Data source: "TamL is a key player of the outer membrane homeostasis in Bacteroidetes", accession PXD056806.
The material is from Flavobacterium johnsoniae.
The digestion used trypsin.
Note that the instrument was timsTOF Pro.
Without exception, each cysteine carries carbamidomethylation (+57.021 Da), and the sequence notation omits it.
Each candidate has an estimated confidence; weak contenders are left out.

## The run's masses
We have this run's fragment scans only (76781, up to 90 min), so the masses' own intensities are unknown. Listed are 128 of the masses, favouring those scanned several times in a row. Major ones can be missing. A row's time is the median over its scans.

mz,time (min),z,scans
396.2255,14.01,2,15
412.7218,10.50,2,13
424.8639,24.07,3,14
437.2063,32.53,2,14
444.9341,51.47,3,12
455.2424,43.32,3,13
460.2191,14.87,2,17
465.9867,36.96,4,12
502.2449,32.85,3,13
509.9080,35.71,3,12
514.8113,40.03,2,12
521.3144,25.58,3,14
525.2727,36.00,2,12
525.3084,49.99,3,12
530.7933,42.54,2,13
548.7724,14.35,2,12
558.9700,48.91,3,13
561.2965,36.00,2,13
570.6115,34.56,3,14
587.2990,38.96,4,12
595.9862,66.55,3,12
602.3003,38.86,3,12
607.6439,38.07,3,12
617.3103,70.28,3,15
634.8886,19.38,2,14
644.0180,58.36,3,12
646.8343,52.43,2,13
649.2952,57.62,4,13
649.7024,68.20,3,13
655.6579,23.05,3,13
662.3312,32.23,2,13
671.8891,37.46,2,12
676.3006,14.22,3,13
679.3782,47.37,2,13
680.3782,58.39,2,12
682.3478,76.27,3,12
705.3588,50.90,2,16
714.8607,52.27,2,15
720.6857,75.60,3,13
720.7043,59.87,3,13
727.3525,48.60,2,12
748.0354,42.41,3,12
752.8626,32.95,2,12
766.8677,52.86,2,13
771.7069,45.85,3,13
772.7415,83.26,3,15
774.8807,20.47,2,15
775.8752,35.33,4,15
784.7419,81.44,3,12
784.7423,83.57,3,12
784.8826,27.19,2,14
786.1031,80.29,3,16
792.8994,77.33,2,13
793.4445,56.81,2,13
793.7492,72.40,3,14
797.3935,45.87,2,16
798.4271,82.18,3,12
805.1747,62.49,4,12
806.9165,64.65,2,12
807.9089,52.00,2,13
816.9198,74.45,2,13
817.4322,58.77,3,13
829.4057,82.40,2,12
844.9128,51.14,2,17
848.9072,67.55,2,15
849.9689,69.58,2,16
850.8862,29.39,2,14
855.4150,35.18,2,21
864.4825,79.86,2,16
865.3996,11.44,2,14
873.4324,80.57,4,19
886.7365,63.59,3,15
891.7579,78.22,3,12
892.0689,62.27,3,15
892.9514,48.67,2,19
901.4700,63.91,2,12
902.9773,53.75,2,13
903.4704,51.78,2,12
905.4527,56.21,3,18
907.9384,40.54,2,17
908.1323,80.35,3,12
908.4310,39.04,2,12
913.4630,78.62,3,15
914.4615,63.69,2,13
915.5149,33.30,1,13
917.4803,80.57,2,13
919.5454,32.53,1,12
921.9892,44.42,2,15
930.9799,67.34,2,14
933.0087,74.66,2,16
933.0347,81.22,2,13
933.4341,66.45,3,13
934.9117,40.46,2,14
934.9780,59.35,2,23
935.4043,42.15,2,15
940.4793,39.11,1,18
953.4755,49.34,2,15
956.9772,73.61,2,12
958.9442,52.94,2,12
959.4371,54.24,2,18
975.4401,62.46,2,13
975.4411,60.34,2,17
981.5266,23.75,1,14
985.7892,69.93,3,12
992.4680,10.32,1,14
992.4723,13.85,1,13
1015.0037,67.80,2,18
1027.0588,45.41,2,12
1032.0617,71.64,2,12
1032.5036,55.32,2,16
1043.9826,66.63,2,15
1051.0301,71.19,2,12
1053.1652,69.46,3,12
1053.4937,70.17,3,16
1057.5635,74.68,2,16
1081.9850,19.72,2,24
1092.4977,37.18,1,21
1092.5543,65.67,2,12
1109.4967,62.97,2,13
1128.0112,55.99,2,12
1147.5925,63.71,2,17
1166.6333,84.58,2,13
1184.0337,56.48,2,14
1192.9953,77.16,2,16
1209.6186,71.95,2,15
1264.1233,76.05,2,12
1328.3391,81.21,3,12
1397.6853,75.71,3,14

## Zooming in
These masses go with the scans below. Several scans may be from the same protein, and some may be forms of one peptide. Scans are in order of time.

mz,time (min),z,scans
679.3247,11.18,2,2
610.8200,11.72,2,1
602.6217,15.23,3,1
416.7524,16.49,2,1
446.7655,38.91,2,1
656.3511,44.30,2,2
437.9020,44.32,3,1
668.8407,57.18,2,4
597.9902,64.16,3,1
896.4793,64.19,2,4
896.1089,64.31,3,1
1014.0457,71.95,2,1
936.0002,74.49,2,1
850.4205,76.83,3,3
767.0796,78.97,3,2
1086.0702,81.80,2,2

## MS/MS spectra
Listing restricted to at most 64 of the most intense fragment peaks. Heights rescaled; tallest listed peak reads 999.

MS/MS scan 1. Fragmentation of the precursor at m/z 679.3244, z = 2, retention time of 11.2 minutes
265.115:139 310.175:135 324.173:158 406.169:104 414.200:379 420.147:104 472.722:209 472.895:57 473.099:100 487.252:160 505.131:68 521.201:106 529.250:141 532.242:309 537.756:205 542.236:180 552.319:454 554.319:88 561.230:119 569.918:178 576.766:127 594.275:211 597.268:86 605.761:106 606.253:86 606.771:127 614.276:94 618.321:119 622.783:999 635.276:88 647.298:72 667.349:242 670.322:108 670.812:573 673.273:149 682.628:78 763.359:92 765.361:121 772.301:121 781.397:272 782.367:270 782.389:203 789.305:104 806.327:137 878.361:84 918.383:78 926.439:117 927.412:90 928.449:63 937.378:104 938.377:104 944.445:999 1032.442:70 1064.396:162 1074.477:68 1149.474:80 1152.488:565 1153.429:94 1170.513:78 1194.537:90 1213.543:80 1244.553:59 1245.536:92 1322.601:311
Peptide call: LGNEYNDNKYK, 99%
Labelled peaks: 310.175 = y2, 552.319 = y4, 667.349 = y5, 781.397 = y6, 944.445 = y7, 472.722 = y7^2, 594.275 = y9^2, 1244.553 = y10, 622.783 = y10^2, 414.200 = b4, 806.327 = b7, 763.359 = y6-18, 926.439 = y7-18, 927.412 = y7-17, 1170.513 = y9-17, 614.276 = y10-17^2, 789.305 = b7-17, 597.268 = b10-18^2, 670.322 = precursor-18^2, 670.812 = precursor-17^2, 521.201 = internal NEYN

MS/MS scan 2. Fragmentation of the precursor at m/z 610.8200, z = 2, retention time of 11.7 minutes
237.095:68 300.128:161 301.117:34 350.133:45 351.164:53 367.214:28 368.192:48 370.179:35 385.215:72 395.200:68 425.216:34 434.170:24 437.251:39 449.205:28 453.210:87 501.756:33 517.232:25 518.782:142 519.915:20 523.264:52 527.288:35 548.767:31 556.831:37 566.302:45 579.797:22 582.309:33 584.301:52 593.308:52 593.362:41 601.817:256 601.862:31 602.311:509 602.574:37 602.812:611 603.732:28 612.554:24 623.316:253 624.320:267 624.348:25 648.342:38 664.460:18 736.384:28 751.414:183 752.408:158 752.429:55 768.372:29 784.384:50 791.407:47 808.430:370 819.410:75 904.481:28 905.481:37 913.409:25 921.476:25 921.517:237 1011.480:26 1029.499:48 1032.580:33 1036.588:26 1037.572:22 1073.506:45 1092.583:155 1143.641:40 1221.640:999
Peptide call: QGNIGKGEYVR, 99%
Labelled peaks: 437.251 = y3, 566.302 = y4, 623.316 = y5, 751.414 = y6, 808.430 = y7, 921.517 = y8, 1092.583 = y10, 300.128 = b3, 784.384 = b8, 791.407 = y7-17, 904.481 = y8-17, 395.200 = b4-18, 453.210 = b5-17, 1029.499 = b10-17, 601.817 = precursor-18^2, 602.311 = precursor-17^2, 350.133 = internal GEY, 449.205 = internal GEYV, 602.812 = precursor-17^2 M+1

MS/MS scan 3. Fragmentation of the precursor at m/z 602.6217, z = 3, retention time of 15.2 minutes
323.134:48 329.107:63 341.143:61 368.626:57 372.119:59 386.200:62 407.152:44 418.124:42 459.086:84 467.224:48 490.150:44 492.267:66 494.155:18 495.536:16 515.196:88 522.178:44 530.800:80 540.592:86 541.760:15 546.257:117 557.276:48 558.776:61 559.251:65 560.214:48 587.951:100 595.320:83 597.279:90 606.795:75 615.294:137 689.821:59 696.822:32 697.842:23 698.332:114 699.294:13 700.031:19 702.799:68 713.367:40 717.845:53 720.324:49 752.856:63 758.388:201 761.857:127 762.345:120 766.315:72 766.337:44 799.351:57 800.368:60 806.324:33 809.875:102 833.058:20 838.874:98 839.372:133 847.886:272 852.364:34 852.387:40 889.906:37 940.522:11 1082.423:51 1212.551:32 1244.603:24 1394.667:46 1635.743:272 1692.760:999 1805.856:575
Relative to scan 1, the neutral mass is about 448.21 Da heavier. Recurring here: that scan's b7. Moved by the same mass, divided by the ion's charge: scan 1's y2 to 758.388 (y5 here), y7^2 to 696.822 (y10^2 here), y10 to 1692.760 (y13 here).
Peptide call: LGNEYNDNKYKYER, 99%
Labelled peaks: 467.224 = y3, 595.320 = y4, 758.388 = y5, 615.294 = y9^2, 696.822 = y10^2, 1635.743 = y12, 1692.760 = y13, 806.324 = b7, 1212.551 = y9-17, 606.795 = y9-17^2, 809.875 = y12-17^2, 559.251 = b5-18, 407.152 = internal NEY

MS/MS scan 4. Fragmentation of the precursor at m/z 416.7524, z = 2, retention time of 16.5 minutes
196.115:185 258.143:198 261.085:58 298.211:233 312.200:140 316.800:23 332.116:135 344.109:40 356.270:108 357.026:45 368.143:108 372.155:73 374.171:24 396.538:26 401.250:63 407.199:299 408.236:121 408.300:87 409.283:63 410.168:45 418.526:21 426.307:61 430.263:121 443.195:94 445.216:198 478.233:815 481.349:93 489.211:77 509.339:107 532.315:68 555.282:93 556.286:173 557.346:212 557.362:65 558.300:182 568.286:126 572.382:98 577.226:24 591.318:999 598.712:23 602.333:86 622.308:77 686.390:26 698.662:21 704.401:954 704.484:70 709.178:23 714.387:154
Peptide call: KLIAMEK, 99%
Labelled peaks: 407.199 = y3, 478.233 = y4, 591.318 = y5, 704.401 = y6, 426.307 = b4, 557.346 = b5, 686.390 = b6, 258.143 = y2-18, 408.300 = b4-18, 409.283 = b4-17, 408.236 = precursor-17^2, 298.211 = internal LIA

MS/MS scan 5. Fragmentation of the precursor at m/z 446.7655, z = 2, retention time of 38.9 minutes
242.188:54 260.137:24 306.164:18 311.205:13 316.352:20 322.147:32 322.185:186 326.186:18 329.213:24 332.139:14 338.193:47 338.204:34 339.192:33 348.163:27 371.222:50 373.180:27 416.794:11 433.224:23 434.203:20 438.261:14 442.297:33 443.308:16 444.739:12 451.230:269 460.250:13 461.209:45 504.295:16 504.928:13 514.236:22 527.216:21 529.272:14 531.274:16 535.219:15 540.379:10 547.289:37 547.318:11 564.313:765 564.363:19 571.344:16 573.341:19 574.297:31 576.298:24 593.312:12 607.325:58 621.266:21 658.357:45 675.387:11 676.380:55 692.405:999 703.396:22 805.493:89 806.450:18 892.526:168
Peptide call: SLKIEFR, 99%
Labelled peaks: 322.185 = y2, 451.230 = y3, 564.313 = y4, 692.405 = y5, 805.493 = y6, 329.213 = b3, 442.297 = b4, 571.344 = b5, 433.224 = y3-18, 434.203 = y3-17, 547.289 = y4-17, 675.387 = y5-17, 338.193 = y5-17^2, 311.205 = b3-18, 892.526 = precursor, 242.188 = internal LK

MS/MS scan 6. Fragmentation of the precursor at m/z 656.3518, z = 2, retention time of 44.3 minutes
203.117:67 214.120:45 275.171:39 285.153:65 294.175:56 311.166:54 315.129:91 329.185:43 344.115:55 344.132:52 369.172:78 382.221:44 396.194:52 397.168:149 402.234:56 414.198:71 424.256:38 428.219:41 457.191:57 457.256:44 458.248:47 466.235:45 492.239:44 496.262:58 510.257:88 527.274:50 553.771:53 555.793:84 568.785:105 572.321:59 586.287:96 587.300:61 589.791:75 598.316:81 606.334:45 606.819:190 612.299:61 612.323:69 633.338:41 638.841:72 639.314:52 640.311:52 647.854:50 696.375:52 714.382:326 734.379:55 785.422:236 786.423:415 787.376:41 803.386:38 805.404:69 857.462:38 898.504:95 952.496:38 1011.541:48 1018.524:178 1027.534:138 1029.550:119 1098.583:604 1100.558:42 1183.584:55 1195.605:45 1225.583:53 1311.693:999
Peptide call: VNAEIAKEYFK, 99%
Labelled peaks: 294.175 = y2, 586.287 = y4, 714.382 = y5, 785.422 = y6, 898.504 = y7, 1027.534 = y8, 1098.583 = y9, 606.819 = y10^2, 214.120 = b2, 285.153 = b3, 414.198 = b4, 527.274 = b5, 598.316 = b6, 1018.524 = b9, 696.375 = y5-18, 1195.605 = y10-17, 396.194 = b4-18, 397.168 = b4-17, 510.257 = b5-17, 1311.693 = precursor, 315.129 = internal NAE, 329.185 = internal AKE

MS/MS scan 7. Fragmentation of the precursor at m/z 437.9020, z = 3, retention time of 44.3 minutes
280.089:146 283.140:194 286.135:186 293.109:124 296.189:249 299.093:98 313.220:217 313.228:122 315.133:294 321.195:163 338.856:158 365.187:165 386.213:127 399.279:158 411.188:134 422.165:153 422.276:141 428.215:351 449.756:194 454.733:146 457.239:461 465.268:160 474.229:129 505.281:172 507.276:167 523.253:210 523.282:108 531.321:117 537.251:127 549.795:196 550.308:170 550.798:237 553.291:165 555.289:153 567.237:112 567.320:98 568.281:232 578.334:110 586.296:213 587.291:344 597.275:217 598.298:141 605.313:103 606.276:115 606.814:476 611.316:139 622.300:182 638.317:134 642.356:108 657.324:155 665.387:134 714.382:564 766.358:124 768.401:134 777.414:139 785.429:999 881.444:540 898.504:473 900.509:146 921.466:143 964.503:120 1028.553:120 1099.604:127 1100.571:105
The same neutral mass as scan 6, in a different charge state and at about the same time. Recurring here: that scan's y4, y5, y6, y7 and y10^2.
Peptide call: VNAEIAKEYFK, 99%
Labelled peaks: 457.239 = y3, 586.296 = y4, 714.382 = y5, 785.429 = y6, 898.504 = y7, 449.756 = y7^2, 549.795 = y9^2, 606.814 = y10^2, 568.281 = y4-18, 768.401 = y6-17, 505.281 = y8-18^2, 598.298 = y10-17^2, 428.215 = internal NAEI

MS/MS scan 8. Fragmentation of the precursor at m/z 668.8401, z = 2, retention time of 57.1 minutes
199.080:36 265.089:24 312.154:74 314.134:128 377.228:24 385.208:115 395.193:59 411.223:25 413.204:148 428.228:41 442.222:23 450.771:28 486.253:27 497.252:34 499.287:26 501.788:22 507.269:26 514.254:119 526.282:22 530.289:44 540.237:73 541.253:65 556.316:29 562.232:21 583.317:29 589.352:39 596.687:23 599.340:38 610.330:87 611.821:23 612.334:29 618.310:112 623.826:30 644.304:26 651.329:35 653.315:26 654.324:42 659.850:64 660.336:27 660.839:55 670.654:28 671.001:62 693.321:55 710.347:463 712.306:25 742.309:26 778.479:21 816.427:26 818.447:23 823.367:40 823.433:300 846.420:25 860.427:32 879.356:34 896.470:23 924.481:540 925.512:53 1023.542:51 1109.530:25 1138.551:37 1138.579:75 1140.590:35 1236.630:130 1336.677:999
Peptide call: TPDVTLGISYDR, 99%
Labelled peaks: 540.237 = y4, 653.315 = y5, 710.347 = y6, 823.433 = y7, 924.481 = y8, 1023.542 = y9, 1138.579 = y10, 618.310 = y11^2, 314.134 = b3, 413.204 = b4, 514.254 = b5, 693.321 = y6-17, 395.193 = b4-18, 385.208 = a4, 486.253 = a5, 660.336 = precursor-17^2, 1336.677 = precursor, 312.154 = internal PDV

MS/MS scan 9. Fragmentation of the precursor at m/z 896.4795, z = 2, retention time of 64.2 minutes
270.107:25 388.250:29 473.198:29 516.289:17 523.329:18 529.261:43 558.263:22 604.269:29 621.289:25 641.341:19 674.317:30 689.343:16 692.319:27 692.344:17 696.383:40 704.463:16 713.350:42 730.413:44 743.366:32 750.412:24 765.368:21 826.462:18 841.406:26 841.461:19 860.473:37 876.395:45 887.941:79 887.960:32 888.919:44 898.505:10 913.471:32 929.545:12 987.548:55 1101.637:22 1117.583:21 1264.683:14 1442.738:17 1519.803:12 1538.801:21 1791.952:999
Peptide call: ASELQYLKEINDLQK, 90%
Labelled peaks: 388.250 = y3, 730.413 = y6, 987.548 = y8, 696.383 = y11^2, 529.261 = b5, 692.319 = b6, 270.107 = b3-18, 674.317 = b6-18, 887.960 = precursor-17^2, 1791.952 = precursor

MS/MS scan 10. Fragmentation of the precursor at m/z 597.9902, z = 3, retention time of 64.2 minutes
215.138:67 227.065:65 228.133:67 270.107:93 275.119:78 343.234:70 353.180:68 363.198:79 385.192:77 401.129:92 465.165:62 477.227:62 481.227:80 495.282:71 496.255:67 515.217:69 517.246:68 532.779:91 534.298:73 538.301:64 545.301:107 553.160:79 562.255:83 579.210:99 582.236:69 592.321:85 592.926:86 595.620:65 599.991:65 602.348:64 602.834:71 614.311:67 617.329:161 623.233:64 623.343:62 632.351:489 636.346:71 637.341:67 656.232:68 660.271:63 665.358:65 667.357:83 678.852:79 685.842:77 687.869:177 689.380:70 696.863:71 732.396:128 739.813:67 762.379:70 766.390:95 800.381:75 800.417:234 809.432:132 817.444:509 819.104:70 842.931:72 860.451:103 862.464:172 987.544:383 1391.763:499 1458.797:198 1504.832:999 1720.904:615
Peptide call: ASELQYLKEINDLQK, 99%
Labelled peaks: 617.329 = y5, 987.544 = y8, 632.351 = y10^2, 1391.763 = y11, 1504.832 = y12, 817.444 = y13^2, 545.301 = y13^3, 1720.904 = y14, 623.343 = y10-18^2, 687.869 = y11-17^2, 270.107 = b3-18, 636.346 = b11-18^2, 592.321 = precursor-17^3, 228.133 = internal IN

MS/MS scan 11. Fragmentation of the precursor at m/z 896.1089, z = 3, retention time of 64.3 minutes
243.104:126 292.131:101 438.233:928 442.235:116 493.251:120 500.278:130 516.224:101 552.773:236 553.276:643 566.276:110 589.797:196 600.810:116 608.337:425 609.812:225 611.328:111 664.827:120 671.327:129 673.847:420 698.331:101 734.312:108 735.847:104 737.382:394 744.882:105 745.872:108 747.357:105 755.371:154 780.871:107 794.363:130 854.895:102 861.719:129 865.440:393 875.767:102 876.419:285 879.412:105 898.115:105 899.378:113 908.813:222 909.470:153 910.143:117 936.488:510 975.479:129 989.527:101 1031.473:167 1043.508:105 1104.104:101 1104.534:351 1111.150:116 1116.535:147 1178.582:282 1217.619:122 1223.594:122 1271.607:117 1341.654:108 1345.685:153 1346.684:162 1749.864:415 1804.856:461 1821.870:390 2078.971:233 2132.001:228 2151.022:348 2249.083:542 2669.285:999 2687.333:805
Peptide call: IEFRDNLTDLQYNQAQEAVYQK, 90%
Labelled peaks: 438.233 = y3, 608.337 = y5, 737.382 = y6, 865.440 = y7, 936.488 = y8, 1178.582 = y10, 589.797 = y10^2, 1341.654 = y11, 671.327 = y11^2, 1104.534 = b9, 552.773 = b9^2, 1217.619 = b10, 1345.685 = b11, 1821.870 = b15, 975.479 = b16^2, 2078.971 = b17, 2249.083 = b19, 600.810 = b10-17^2, 664.827 = b11-17^2, 745.872 = b12-18^2, 1804.856 = b15-17, 1031.473 = b17-17^2, 2132.001 = b18-18, 1116.535 = b19-17^2, 292.131 = internal QY, 1346.684 = b11 M+1

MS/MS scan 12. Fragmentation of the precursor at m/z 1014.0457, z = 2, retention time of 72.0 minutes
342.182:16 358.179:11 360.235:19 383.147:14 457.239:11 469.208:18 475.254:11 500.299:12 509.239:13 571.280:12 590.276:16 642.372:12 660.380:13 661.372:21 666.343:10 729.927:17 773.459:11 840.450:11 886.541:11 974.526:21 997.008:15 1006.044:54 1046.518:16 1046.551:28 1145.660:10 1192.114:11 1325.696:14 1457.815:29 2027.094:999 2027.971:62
Peptide call: TQQVNAELEQLIQTAGKR, 90%
Labelled peaks: 360.235 = y3, 660.380 = y6, 773.459 = y7, 886.541 = y8, 457.239 = b4, 571.280 = b5, 642.372 = y6-18

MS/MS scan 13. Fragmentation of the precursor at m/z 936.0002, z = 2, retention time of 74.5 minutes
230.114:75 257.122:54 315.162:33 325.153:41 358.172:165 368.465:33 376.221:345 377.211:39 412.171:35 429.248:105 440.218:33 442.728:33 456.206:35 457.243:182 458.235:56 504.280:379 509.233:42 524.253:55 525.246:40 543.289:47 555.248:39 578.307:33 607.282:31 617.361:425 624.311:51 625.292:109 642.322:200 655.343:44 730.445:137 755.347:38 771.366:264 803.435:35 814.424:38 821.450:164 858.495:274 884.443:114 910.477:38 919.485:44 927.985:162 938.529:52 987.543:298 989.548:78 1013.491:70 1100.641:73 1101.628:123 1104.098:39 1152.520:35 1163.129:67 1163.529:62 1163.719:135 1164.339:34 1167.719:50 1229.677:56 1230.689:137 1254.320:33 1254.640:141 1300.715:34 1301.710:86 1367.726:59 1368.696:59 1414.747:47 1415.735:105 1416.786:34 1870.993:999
Against scan 12, this peptide measures about 156.09 Da lighter. Shared peaks include scan 12's b4. Shifted by that mass: scan 12's y6 to 504.280 (y5 here), y7 to 617.361 (y6 here), y8 to 730.445 (y7 here).
Peptide call: TQQVNAELEQLIQTAGK, 99%
Labelled peaks: 376.221 = y4, 504.280 = y5, 617.361 = y6, 730.445 = y7, 858.495 = y8, 987.543 = y9, 1100.641 = y10, 1229.677 = y11, 1300.715 = y12, 1414.747 = y13, 821.450 = y15^2, 230.114 = b2, 358.172 = b3, 457.243 = b4, 642.322 = b6, 771.366 = b7, 884.443 = b8, 1013.491 = b9, 1254.640 = b11, 1367.726 = b12, 440.218 = b4-17, 624.311 = b6-18, 625.292 = b6-17, 429.248 = a4, 1870.993 = precursor

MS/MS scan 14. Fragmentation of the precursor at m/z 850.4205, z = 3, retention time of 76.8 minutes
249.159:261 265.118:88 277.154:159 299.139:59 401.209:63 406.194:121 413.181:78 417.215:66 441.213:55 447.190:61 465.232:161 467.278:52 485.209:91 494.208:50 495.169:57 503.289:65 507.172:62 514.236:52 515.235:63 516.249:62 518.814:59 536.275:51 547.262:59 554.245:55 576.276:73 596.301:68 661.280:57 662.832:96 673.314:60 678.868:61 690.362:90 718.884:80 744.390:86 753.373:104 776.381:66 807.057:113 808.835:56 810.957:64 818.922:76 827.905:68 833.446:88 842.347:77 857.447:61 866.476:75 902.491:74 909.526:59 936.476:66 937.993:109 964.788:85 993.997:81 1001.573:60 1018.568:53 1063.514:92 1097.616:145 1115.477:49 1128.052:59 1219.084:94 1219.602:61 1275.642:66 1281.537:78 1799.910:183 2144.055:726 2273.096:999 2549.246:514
Peptide call: LYESADASFEGDLDKLLESYRK, 60%
Labelled peaks: 518.814 = y8^2, 718.884 = y12^2, 1799.910 = y15, 2144.055 = y19, 2273.096 = y20, 277.154 = b2, 406.194 = b3, 536.275 = y4-17, 1063.514 = y19-18^2, 1128.052 = y20-18^2, 661.280 = b6-18, 249.159 = a2, 2549.246 = precursor

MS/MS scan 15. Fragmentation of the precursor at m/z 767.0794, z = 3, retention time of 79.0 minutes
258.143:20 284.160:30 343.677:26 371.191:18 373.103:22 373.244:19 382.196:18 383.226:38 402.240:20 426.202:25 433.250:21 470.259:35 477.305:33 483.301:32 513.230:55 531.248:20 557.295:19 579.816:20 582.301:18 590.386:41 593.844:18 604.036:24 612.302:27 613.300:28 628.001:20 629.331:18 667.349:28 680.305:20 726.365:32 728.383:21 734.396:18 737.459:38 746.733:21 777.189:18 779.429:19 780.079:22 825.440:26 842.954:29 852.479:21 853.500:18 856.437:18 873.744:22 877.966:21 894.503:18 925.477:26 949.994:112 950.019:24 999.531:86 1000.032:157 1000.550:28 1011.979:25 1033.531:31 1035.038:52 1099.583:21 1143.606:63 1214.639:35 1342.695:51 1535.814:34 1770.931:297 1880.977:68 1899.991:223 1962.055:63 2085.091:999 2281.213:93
Peptide call: TLSVQSEVLQAYQDFITTKK, 99%
Labelled peaks: 477.305 = y4, 590.386 = y5, 737.459 = y6, 852.479 = y7, 1143.606 = y9, 1214.639 = y10, 1342.695 = y11, 728.383 = y12^2, 1770.931 = y15, 949.994 = y16^2, 999.531 = y17^2, 2085.091 = y18, 1099.583 = y19^2, 1880.977 = y16-18, 284.160 = b3-18, 383.226 = b4-18, 470.259 = internal EVLQ, 1000.032 = y17^2 M+1

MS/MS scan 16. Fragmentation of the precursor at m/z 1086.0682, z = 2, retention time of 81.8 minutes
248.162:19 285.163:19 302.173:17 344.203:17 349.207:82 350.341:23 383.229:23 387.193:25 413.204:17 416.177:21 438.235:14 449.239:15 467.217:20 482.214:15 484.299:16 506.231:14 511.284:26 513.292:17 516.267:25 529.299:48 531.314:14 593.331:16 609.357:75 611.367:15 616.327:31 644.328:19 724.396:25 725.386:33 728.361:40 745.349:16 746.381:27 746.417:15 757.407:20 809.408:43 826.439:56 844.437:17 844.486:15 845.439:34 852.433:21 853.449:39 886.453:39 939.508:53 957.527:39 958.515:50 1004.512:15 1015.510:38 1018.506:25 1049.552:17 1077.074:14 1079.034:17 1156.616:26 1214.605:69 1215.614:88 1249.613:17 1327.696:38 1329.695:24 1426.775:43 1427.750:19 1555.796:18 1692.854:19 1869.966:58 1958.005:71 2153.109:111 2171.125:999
Relative to scan 15, this peptide measures about 128.09 Da lighter. Moved by the same mass: that scan's y4 to 349.207 (y3 here), y6 to 609.357 (y5 here), y7 to 724.396 (y6 here), y9 to 1015.510 (y8 here), y11 to 1214.605 (y10 here).
Peptide call: TLSVQSEVLQAYQDFITTK, 99%
Labelled peaks: 248.162 = y2, 349.207 = y3, 609.357 = y5, 724.396 = y6, 852.433 = y7, 1015.510 = y8, 1214.605 = y10, 1327.696 = y11, 1426.775 = y12, 1555.796 = y13, 1869.966 = y16, 302.173 = b3, 529.299 = b5, 616.327 = b6, 844.437 = b8, 957.527 = b9, 1156.616 = b11, 383.229 = b4-18, 511.284 = b5-18, 826.439 = b8-18, 939.508 = b9-18, 1077.074 = precursor-18^2, 2171.125 = precursor, 1215.614 = y10 M+1

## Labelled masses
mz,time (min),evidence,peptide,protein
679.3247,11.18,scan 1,LGNEYNDNKYK,Outer membrane efflux protein (A5FBX4)
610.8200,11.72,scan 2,QGNIGKGEYVR,Outer membrane efflux protein (A5FBX4)
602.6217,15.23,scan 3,LGNEYNDNKYKYER,Outer membrane efflux protein (A5FBX4)
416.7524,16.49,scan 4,KLIAMEK,Outer membrane efflux protein (A5FBX4)
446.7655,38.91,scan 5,SLKIEFR,Outer membrane efflux protein (A5FBX4)
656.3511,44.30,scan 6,VNAEIAKEYFK,Outer membrane efflux protein (A5FBX4)
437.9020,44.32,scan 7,VNAEIAKEYFK,Outer membrane efflux protein (A5FBX4)
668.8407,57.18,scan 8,TPDVTLGISYDR,Outer membrane efflux protein (A5FBX4)
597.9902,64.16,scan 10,ASELQYLKEINDLQK,Outer membrane efflux protein (A5FBX4)
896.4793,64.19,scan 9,ASELQYLKEINDLQK,Outer membrane efflux protein (A5FBX4)
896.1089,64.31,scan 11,IEFRDNLTDLQYNQAQEAVYQK,Outer membrane efflux protein (A5FBX4)
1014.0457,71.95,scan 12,TQQVNAELEQLIQTAGKR,Outer membrane efflux protein (A5FBX4)
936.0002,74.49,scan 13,TQQVNAELEQLIQTAGK,Outer membrane efflux protein (A5FBX4)
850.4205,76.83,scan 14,LYESADASFEGDLDKLLESYRK (uncertain),"Outer membrane efflux protein (A5FBX4), if the peptide is right"
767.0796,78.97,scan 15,TLSVQSEVLQAYQDFITTKK,Outer membrane efflux protein (A5FBX4)
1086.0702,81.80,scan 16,TLSVQSEVLQAYQDFITTK,Outer membrane efflux protein (A5FBX4)

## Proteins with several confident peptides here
- Scans 1, 2, 3, 4, 5, 6, 7, 8, 9, 10, 11, 12, 13, 15 and 16: 13 peptides of Outer membrane efflux protein (Fjoh_4293, A5FBX4). These scans cover residues 80-97, 99-116, 121-145, 163-173, 176-190, 249-262, 266-277 and 322-341 of its 412 residues. Scan 14 may belong here too.